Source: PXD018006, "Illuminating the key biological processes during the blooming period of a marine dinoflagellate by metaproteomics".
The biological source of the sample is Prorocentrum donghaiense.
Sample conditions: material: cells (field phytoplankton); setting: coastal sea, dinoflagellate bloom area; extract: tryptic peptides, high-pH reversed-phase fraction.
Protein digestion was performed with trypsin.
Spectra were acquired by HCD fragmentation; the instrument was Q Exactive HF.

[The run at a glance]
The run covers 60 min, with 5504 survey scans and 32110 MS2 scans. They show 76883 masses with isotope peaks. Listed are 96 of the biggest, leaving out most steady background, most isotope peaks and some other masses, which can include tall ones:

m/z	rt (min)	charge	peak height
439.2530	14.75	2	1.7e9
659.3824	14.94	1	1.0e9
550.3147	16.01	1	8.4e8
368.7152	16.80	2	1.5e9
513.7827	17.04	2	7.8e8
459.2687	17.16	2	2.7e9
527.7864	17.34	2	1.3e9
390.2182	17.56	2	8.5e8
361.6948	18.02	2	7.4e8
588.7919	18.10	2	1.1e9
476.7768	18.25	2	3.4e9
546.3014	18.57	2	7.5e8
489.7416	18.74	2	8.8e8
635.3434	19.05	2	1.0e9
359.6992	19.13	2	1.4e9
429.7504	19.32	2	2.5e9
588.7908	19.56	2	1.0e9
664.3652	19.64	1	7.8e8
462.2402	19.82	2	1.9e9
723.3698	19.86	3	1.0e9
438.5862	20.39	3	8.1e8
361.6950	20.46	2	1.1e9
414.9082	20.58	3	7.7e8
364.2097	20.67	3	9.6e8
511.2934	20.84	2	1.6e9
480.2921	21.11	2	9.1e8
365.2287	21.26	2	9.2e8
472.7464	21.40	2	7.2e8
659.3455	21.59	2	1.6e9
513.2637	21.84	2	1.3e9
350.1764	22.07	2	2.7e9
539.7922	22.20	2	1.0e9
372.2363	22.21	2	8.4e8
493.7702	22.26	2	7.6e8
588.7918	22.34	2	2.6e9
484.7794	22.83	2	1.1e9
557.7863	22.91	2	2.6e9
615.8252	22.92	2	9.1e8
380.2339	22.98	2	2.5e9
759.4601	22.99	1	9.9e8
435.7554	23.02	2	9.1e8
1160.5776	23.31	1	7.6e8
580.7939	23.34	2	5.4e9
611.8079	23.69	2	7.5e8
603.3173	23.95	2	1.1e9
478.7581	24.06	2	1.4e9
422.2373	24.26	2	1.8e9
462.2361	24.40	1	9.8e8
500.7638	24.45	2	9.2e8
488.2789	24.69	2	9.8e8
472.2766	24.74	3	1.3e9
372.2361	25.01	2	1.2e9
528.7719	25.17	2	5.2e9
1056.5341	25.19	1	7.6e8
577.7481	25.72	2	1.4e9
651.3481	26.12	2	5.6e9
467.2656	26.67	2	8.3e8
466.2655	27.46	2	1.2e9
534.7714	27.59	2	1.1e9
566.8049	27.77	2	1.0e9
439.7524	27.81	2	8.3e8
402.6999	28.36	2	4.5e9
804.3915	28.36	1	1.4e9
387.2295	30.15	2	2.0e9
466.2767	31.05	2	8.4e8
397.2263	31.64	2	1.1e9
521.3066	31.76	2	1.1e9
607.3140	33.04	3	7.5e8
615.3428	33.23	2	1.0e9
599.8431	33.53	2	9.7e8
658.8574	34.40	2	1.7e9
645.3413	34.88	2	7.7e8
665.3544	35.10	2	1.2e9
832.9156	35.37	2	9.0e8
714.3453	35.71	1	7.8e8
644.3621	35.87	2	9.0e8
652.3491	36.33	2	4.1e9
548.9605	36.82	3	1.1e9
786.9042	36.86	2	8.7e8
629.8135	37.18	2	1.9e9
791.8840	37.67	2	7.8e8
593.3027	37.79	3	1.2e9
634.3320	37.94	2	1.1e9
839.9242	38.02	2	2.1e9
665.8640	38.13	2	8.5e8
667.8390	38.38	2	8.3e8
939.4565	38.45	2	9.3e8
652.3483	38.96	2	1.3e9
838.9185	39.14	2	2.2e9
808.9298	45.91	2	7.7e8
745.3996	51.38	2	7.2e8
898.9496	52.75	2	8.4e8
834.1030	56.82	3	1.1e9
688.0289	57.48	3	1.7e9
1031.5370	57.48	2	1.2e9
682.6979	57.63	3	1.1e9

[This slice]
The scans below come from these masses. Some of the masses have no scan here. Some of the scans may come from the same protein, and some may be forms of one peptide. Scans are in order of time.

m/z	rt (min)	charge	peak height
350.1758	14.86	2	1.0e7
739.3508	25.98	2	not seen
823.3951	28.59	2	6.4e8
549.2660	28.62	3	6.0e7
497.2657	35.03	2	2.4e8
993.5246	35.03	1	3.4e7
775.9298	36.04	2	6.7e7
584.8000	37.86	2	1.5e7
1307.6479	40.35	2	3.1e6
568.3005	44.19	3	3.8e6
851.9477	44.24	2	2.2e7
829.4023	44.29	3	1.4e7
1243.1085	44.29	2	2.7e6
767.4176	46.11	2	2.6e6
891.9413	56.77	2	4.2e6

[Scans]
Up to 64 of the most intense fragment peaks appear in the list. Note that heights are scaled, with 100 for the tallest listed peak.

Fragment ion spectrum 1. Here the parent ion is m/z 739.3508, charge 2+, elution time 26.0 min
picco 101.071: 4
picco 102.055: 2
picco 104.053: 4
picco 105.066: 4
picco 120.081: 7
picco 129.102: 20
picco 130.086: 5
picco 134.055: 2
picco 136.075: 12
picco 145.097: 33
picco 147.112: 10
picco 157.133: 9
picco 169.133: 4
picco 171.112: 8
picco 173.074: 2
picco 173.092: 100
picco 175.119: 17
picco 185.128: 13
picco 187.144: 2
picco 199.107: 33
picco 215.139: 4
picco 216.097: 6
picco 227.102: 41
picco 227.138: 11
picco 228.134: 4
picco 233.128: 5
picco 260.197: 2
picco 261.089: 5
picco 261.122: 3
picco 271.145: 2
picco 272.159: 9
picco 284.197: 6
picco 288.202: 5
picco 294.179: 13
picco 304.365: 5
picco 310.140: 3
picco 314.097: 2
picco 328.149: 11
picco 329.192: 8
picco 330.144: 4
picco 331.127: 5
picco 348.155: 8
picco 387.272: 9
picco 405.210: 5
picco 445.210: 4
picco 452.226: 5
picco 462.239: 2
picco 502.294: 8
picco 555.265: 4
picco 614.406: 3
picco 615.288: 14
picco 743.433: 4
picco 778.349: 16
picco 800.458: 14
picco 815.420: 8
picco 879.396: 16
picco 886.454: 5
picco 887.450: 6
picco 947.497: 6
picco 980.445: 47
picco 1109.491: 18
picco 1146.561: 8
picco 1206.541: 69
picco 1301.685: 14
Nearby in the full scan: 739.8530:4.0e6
Peptide call: TAVPETTYYNYR - almost certain, 99%
Identified fragments:
E immonium 102.055
Y immonium 136.075
a2 145.097
internal-AV 171.112
b2 173.092
y1 175.119
internal-PE-CO 199.107
internal-PE 227.102
b3 272.159
internal-PET-H2O 310.140
internal-PET 328.149
y3 452.226
y4 615.288
y5 778.349
y6 879.396
y7 980.445
y8 1109.491
y9 1206.541

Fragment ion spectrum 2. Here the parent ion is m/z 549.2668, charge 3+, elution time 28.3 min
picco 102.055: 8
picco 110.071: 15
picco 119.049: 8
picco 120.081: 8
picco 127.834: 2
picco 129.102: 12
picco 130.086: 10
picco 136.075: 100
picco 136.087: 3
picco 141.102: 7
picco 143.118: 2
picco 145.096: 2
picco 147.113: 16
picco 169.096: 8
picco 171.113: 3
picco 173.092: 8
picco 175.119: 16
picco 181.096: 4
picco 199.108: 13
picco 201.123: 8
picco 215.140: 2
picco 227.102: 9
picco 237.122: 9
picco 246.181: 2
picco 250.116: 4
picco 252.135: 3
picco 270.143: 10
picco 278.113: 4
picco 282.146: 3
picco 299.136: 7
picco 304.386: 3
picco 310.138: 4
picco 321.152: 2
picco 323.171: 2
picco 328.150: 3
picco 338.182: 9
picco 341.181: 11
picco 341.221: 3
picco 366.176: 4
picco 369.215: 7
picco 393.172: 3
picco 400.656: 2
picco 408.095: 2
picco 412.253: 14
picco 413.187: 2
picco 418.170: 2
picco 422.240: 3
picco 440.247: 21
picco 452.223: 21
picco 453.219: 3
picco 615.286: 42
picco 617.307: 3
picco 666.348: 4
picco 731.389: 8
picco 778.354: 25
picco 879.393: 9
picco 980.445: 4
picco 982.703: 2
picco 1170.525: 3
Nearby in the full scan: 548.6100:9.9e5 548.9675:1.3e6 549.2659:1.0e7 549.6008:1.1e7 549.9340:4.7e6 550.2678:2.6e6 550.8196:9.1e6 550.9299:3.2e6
Against scan 1, the neutral mass is about 168.09 Da heavier. The peaks in common include scan 1's y1, y3, y4, y5, y6 and y7. Shifted by that mass: that scan's b2 to 341.181 (b4 here), b3 to 440.247 (b5 here).
Peptide call: APTAVPETTYYNYR - almost certain, 99%
Identified fragments:
E immonium 102.055
Y immonium 136.075
a2 141.102
internal-AV-CO 143.118
internal-TA-CO 145.096
b2 169.096
internal-AV 171.113
internal-TA 173.092
y1 175.119
internal-PT-H2O 181.096
internal-PT 199.108
internal-PE 227.102
internal-YN-CO 250.116
b3-H2O 252.135
b3 270.143
internal-YN 278.113
internal-PET-H2O 310.138
y2-NH3 321.152
b4-H2O 323.171
internal-PET 328.150
y2 338.182
b4 341.181
internal-PTAV 369.215
a5 412.253
b5-H2O 422.240
b5 440.247
y3 452.223
y4 615.286
b7 666.348
y5 778.354
y6 879.393
y7 980.445

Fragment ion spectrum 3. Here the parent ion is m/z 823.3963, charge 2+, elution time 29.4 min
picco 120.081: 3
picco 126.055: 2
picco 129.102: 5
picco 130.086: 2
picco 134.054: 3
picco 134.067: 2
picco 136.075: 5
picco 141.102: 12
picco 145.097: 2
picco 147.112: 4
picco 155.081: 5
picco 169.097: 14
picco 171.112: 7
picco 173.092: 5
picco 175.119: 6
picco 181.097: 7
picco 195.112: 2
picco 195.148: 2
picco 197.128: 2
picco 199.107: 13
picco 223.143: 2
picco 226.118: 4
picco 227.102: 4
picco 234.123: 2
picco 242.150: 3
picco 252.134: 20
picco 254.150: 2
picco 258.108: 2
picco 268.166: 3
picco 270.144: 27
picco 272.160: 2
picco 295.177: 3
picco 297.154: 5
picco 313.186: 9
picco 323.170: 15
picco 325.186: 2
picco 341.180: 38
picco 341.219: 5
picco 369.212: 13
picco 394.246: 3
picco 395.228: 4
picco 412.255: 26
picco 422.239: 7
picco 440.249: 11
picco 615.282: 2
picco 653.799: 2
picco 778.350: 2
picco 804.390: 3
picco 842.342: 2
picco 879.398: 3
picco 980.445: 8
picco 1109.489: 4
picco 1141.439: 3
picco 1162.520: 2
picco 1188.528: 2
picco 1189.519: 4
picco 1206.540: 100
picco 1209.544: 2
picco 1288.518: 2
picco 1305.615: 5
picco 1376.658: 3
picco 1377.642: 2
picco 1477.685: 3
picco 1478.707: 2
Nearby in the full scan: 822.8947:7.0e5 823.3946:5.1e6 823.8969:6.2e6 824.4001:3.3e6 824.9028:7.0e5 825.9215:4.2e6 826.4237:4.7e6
Same neutral mass as scan 2, in a different charge state. The peaks in common include that scan's b3, b4, b5, y1, y4, y5, y6 and y7.
Peptide call: APTAVPETTYYNYR - almost certain, 99%
Identified fragments:
Y immonium 136.075
a2 141.102
internal-TA-CO 145.097
internal-TA-H2O 155.081
b2 169.097
internal-AV 171.112
internal-TA 173.092
y1 175.119
internal-PT-H2O 181.097
internal-VP 197.128
internal-PT 199.107
internal-PE 227.102
a3 242.150
b3-H2O 252.134
internal-TAV-H2O 254.150
internal-AVP 268.166
b3 270.144
internal-TAV 272.160
a4 313.186
b4-H2O 323.170
b4 341.180
internal-PTAV 369.212
a5 412.255
b5-H2O 422.239
b5 440.249
y4 615.282
y5 778.350
y6 879.398
y7 980.445
y8 1109.489
y9-H2O 1188.528
y9-NH3 1189.519
y9 1206.540
y10 1305.615
y12 1477.685

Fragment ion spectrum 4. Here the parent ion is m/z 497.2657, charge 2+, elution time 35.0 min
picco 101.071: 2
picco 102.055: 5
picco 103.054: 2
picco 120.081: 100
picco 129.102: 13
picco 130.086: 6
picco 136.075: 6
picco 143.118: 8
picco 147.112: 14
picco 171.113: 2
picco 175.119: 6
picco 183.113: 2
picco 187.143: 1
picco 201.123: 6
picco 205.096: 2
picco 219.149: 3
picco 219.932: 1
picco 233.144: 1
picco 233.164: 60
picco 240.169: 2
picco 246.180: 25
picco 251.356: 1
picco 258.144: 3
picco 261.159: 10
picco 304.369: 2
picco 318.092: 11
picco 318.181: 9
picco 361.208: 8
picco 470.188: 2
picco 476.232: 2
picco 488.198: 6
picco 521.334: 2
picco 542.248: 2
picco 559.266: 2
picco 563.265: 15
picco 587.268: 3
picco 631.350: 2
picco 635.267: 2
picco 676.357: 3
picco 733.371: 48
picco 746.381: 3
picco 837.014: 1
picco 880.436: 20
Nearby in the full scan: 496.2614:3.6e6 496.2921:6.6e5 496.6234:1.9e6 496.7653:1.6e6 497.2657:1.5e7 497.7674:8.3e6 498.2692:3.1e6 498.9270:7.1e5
Peptide call: IFGLSDDVK - almost certain, 99%
Identified fragments:
F immonium 120.081
y1-H2O 129.102
y1-NH3 130.086
internal-GL-CO 143.118
y1 147.112
internal-GL 171.113
internal-LS-H2O 183.113
internal-LS 201.123
internal-FG 205.096
a2 233.164
y2 246.180
internal-GLS 258.144
b2 261.159
internal-SDD 318.092
b3 318.181
y3 361.208
y4 476.232
y5 563.265
y6 676.357
y7 733.371
y8 880.436

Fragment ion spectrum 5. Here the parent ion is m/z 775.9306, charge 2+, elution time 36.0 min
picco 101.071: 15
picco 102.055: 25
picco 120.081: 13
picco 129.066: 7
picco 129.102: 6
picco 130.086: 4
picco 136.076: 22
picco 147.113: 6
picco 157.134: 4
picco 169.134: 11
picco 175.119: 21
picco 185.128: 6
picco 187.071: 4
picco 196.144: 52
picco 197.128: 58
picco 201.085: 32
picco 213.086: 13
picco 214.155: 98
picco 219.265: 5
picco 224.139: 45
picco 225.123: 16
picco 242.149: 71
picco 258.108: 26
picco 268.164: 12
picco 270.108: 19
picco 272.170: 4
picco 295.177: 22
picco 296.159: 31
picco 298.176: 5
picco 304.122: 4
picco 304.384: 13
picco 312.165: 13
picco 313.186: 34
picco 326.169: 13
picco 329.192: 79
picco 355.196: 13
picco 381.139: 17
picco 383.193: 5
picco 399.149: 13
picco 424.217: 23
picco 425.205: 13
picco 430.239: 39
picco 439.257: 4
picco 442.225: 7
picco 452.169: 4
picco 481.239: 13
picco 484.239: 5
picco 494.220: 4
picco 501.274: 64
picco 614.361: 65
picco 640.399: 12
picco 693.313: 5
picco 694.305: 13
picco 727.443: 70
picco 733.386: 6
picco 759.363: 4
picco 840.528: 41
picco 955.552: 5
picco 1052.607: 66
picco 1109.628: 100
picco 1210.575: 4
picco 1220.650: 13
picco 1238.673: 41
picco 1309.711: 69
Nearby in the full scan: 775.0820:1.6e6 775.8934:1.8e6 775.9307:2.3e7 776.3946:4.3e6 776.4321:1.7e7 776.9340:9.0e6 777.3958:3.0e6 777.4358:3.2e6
Peptide call: QLAEGPEIVIATPGR - highly likely, 95%
Identified fragments:
a1 101.071
E immonium 102.055
internal-LA-CO 157.134
y1 175.119
internal-LA 185.128
internal-EG 187.071
internal-AE 201.085
a2 214.155
b2-H2O 224.139
b2-NH3 225.123
b2 242.149
internal-AEG 258.108
b3-H2O 295.177
b3-NH3 296.159
y3-NH3 312.165
b3 313.186
y3 329.192
b4-H2O 424.217
b4-NH3 425.205
y4 430.239
internal-PEIV 439.257
b4 442.225
b5-H2O 481.239
y5 501.274
y6 614.361
y9 955.552
y10 1052.607
y11 1109.628
y12-H2O 1220.650
y12 1238.673
y13 1309.711

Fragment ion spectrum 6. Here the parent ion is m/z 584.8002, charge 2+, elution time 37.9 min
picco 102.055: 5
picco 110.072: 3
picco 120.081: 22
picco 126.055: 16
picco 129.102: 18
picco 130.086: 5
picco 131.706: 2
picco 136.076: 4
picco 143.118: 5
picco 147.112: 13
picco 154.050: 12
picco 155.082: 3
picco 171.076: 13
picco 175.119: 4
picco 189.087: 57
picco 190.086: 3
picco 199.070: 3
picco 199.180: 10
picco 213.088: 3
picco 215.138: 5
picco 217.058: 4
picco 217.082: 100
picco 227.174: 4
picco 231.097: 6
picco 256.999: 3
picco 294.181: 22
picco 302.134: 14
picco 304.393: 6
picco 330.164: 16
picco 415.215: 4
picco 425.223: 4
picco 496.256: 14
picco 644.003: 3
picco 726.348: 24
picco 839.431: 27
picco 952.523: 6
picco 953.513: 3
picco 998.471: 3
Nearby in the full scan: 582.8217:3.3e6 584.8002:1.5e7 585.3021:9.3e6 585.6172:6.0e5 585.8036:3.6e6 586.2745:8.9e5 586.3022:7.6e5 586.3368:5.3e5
Peptide call: SEILTEAMFK - almost certain, 99%
Identified fragments:
E immonium 102.055
F immonium 120.081
y1-H2O 129.102
y1-NH3 130.086
y1 147.112
a2 189.087
b2-H2O 199.070
internal-IL-CO 199.180
internal-TE-H2O 213.088
internal-LT 215.138
b2 217.082
internal-IL 227.174
internal-TE 231.097
y2 294.181
internal-TEA 302.134
b3 330.164
internal-LTEA 415.215
y3 425.223
y4 496.256
y6 726.348
y7 839.431
y8 952.523

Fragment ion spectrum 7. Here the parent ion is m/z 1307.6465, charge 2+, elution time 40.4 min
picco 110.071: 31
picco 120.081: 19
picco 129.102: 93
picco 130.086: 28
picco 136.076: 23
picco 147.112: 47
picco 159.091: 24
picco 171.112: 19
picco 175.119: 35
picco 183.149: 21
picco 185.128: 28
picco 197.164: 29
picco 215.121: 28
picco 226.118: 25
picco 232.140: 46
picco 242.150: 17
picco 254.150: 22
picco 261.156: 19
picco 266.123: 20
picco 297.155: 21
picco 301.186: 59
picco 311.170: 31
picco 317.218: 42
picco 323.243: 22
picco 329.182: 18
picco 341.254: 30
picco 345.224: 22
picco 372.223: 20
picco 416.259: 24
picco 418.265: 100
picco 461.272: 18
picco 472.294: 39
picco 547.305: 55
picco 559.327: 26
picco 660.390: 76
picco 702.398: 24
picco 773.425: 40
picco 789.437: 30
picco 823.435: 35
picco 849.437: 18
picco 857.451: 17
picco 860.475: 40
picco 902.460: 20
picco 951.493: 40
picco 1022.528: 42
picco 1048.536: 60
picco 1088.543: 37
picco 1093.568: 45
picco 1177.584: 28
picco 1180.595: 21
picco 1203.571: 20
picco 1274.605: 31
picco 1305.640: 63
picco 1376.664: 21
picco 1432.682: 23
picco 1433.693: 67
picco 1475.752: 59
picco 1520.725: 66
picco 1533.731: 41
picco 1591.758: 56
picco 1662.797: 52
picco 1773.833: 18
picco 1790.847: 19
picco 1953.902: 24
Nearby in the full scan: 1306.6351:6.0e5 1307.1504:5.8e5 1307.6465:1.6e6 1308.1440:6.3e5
Peptide call: KVIMSTYQAASGAGAEGMAELETGIK selected as M+1 - almost certain, 99%
Identified fragments:
y1-H2O 129.102
y1-NH3 130.086
Y immonium 136.076
y1 147.112
internal-GI 171.112
y3 317.218
b3-H2O 323.243
b3 341.254
y4 418.265
b4 472.294
y5 547.305
b5 559.327
y6 660.390
y7 789.437
b7 823.435
y8 860.475
b8 951.493
b9 1022.528
y10 1048.536
b10 1093.568
y11 1177.584
b11 1180.595
y13 1305.640
y14 1376.664
y15 1433.693
y16 1520.725
y17 1591.758
y18 1662.797
y19-NH3 1773.833
y19 1790.847
b20 1953.902

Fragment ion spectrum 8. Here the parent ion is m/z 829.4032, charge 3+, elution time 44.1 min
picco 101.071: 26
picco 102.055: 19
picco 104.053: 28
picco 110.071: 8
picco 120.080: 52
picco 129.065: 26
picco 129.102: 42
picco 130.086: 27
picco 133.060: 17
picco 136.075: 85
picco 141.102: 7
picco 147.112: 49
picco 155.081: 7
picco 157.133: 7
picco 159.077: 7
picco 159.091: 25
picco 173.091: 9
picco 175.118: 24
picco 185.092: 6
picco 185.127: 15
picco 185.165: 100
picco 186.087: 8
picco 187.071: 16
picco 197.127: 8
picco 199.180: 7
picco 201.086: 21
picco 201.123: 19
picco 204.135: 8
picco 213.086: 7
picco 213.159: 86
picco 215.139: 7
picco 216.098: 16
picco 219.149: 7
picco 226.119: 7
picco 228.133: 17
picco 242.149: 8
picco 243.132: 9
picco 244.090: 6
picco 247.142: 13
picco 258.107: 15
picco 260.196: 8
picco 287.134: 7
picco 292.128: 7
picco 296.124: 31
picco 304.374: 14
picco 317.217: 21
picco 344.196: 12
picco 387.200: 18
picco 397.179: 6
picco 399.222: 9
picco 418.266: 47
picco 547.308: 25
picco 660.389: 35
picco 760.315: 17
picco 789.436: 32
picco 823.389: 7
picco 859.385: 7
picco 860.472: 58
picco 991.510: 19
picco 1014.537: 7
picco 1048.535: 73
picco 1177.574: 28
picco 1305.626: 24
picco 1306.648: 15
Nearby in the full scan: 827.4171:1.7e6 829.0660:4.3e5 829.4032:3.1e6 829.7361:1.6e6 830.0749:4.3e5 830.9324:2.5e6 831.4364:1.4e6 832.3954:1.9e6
Peptide call: VIMSTYQAASGAGAEGMAELETGIK selected as M+1 - almost certain, 99%
Identified fragments:
Q immonium 101.071
E immonium 102.055
M immonium 104.053
internal-GA 129.065
y1-H2O 129.102
y1-NH3 130.086
Y immonium 136.075
y1 147.112
internal-AS 159.077
internal-AE-CO 173.091
a2 185.165
internal-GAG 186.087
internal-EG 187.071
internal-AE 201.086
y4-NH3^2+ 201.123
b2 213.159
internal-EL-CO 215.139
internal-ASG 216.098
internal-EL 243.132
internal-GAE 258.107
y2 260.196
internal-AASG 287.134
internal-YQ 292.128
y3 317.217
b3 344.196
y4 418.266
y5 547.308
y6 660.389
y7 789.436
y8 860.472
y9 991.510
y10 1048.535
y11 1177.574
y13 1305.626

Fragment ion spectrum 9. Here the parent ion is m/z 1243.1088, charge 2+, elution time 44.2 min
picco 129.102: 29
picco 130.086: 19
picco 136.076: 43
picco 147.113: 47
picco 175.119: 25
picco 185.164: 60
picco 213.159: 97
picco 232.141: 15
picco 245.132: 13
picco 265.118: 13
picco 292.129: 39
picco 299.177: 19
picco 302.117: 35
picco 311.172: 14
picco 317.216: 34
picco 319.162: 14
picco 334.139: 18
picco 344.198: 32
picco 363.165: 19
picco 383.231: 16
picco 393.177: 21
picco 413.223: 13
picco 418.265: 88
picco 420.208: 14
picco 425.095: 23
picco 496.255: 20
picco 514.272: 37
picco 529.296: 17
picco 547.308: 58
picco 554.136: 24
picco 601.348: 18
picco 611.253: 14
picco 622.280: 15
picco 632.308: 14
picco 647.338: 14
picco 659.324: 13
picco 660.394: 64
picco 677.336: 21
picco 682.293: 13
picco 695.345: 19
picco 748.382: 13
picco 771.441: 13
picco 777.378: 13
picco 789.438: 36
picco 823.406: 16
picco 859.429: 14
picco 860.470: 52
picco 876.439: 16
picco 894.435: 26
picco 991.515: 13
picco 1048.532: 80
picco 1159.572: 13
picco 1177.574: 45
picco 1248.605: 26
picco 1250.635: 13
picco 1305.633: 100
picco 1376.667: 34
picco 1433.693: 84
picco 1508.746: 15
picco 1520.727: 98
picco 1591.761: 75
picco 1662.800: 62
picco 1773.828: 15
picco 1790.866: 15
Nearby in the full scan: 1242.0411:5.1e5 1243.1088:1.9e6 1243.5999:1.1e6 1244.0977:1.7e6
Peptide call: VIMSTYQAASGAGAEGMAELETGIK - highly likely, 90%
Identified fragments:
y1-H2O 129.102
y1-NH3 130.086
Y immonium 136.076
y1 147.113
a2 185.164
b2 213.159
internal-IM 245.132
internal-TY 265.118
internal-YQ 292.129
y3 317.216
b3 344.198
internal-YQA 363.165
internal-TYQ 393.177
b4-H2O 413.223
y4 418.265
b5-H2O 514.272
y5-H2O 529.296
y5 547.308
y6 660.394
b6-H2O 677.336
b6 695.345
y7 789.438
b7 823.406
y8 860.470
b8-H2O 876.439
b8 894.435
y9 991.515
y10 1048.532
y11-H2O 1159.572
y11 1177.574
y12 1248.605
y13 1305.633
y14 1376.667
y15 1433.693
y16 1520.727
y17 1591.761
y18 1662.800
y19-NH3 1773.828
y19 1790.866

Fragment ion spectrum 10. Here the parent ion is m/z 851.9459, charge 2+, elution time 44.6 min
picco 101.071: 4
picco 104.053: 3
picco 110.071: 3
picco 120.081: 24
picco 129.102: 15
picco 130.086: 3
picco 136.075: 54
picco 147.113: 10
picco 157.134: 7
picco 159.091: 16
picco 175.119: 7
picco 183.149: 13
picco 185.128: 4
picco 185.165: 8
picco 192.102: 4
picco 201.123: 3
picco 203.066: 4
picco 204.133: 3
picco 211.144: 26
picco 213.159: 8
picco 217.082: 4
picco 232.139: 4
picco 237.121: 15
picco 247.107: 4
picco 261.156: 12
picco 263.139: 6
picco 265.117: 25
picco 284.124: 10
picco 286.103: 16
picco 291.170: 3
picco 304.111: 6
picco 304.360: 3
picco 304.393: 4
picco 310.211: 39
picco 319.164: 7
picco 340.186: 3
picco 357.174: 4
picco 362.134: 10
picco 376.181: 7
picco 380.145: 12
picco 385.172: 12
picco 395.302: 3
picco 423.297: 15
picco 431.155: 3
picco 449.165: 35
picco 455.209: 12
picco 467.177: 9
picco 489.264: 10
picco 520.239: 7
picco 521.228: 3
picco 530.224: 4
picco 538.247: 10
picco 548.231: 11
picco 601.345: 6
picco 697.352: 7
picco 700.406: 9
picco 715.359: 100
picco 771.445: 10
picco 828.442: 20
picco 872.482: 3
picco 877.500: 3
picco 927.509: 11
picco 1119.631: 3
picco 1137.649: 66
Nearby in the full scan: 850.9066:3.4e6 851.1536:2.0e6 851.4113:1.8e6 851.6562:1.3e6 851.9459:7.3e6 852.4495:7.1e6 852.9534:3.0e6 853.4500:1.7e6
Peptide call: YTDSVPLVIPEIN[+0.9840]GGK - almost certain, 99%
Identified fragments:
y1-H2O 129.102
y1-NH3 130.086
Y immonium 136.075
y1 147.113
internal-PL-CO 183.149
internal-LV-CO 185.165
internal-DS 203.066
y2 204.133
internal-PL 211.144
internal-LV 213.159
internal-TD 217.082
a2 237.121
b2-H2O 247.107
y3 261.156
b2 265.117
internal-TDS-H2O 286.103
internal-TDS 304.111
internal-VPL 310.211
internal-IPE 340.186
b3-H2O 362.134
y4 376.181
b3 380.145
internal-PLVI 423.297
b4-H2O 449.165
internal-PEIN[+0.9840] 455.209
b4 467.177
y5 489.264
b5-H2O 548.231
y7-H2O 697.352
y7 715.359
y8 828.442
y9 927.509
y11-H2O 1119.631
y11 1137.649

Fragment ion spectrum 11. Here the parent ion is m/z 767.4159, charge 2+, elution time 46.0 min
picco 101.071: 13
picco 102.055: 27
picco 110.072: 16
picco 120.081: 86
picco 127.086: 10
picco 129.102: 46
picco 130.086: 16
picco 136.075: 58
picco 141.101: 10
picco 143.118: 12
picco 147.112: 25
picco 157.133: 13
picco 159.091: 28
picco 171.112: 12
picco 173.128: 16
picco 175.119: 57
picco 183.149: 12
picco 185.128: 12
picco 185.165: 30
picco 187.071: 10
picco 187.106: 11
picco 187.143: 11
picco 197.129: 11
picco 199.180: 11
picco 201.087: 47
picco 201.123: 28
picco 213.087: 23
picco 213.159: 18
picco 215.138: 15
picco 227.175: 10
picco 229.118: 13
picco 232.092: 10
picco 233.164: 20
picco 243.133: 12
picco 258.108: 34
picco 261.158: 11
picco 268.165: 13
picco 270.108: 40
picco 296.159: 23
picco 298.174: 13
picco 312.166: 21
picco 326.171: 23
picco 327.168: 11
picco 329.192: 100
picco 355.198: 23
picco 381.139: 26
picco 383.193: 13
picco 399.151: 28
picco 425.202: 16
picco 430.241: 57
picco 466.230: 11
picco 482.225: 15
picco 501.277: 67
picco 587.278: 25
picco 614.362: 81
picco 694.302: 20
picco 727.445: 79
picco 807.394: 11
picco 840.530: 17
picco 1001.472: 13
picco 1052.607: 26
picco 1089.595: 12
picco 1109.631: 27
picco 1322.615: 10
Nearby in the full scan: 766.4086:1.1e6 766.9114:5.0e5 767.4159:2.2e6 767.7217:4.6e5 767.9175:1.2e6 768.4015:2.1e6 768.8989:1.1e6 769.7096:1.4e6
Against scan 5, this peptide measures about 17.03 Da lighter. The peaks in common include scan 5's y1, y3, y4, y5, y6, y10 and y11. Moved by the same mass: scan 5's b3 to 296.159, b4 to 425.202.
Peptide call: [-17.0265]-QLAEGPEIVIATPGR - highly likely, 85% / [-17.0265]-QLAEGPEVIIATPGR - less likely, 15%
The peaks leave doubt about the order of one residue pair.
Identified fragments under the best match:
Q immonium 101.071
E immonium 102.055
y1 175.119
a2 197.129
internal-AEG 258.108
a3 268.165
b3 296.159
y3-NH3 312.166
internal-ATPG 327.168
y3 329.192
b4 425.202
y4 430.241
b5 482.225
y5 501.277
y6 614.362
y10 1052.607
y11 1109.631

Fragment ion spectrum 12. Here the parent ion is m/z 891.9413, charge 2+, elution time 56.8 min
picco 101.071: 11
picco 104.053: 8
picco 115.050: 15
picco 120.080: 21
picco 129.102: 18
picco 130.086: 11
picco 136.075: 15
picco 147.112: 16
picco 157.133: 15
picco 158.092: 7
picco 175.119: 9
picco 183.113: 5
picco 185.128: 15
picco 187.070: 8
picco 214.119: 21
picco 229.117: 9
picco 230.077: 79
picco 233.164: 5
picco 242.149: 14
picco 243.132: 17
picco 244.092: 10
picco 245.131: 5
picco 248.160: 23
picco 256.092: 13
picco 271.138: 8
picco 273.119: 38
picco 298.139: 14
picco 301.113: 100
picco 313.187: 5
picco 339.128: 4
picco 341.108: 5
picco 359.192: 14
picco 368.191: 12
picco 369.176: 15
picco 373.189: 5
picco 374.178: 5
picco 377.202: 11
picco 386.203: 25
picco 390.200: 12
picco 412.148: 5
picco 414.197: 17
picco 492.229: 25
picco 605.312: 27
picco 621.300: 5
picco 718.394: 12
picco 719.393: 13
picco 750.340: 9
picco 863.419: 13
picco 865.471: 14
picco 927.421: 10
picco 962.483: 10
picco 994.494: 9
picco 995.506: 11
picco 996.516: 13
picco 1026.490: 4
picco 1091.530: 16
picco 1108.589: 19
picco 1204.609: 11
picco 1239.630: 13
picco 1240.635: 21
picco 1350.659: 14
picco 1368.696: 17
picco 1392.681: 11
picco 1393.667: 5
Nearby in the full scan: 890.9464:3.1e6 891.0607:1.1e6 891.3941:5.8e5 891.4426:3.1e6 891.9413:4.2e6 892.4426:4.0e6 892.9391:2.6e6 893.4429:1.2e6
Peptide call: GGVIGMLEVIETDFM[+15.9949]R - more likely than not, 75% / something unlisted - less likely, 25%
Identified fragments:
M immonium 104.053
b2 115.050
F immonium 120.080
y1-NH3 158.092
y1 175.119
b3 214.119
y5-CH4SO 621.300
y6-CH4SO 750.340
y7-CH4SO 863.419
y7 927.421
y8 1026.490
y9-CH4SO 1091.530
y12-CH4SO 1392.681

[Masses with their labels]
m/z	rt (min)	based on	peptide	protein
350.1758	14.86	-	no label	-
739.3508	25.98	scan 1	TAVPETTYYNYR	Uncharacterized protein (A0ABN9UY06)
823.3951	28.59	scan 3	APTAVPETTYYNYR	Uncharacterized protein (A0ABN9UY06)
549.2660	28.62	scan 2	APTAVPETTYYNYR	Uncharacterized protein (A0ABN9UY06)
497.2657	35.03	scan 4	IFGLSDDVK	aspartate-semialdehyde dehydrogenase (A0ABN9U170)
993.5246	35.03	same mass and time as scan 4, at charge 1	IFGLSDDVK	aspartate-semialdehyde dehydrogenase (A0ABN9U170)
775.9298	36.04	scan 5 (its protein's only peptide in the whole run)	QLAEGPEIVIATPGR	RNA helicase (A0ABN9UKD5) (rests on one peptide)
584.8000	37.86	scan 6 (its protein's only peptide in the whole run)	SEILTEAMFK	Uncharacterized protein (A0ABN9PKD5) (rests on one peptide)
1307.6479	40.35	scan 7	KVIMSTYQAASGAGAEGMAELETGIK selected as M+1	aspartate-semialdehyde dehydrogenase (A0ABN9U170)
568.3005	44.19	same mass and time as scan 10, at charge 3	YTDSVPLVIPEIN[+0.9840]GGK	aspartate-semialdehyde dehydrogenase (A0ABN9U170)
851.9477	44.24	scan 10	YTDSVPLVIPEIN[+0.9840]GGK	aspartate-semialdehyde dehydrogenase (A0ABN9U170)
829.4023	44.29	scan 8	VIMSTYQAASGAGAEGMAELETGIK selected as M+1	aspartate-semialdehyde dehydrogenase (A0ABN9U170)
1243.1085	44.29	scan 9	VIMSTYQAASGAGAEGMAELETGIK	aspartate-semialdehyde dehydrogenase (A0ABN9U170)
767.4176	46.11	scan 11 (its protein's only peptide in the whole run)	[-17.0265]-QLAEGPEIVIATPGR	RNA helicase (A0ABN9UKD5) (rests on one peptide)
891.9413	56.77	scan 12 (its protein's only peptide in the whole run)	GGVIGMLEVIETDFM[+15.9949]R (uncertain)	Uncharacterized protein (A0ABN9SJA4), if the peptide is right (rests on one peptide)

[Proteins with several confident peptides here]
- Scans 1, 2 and 3: 2 peptides of Uncharacterized protein (PCOR1329_LOCUS52153, A0ABN9UY06, Prorocentrum cordatum). These scans cover residues 107-120 of its 257 residues.
- Scans 4, 7, 8, 9 and 10: 4 peptides of aspartate-semialdehyde dehydrogenase (PCOR1329_LOCUS44097, A0ABN9U170, Prorocentrum cordatum). These scans cover residues 183-198, 230-255 and 303-311 of its 421 residues.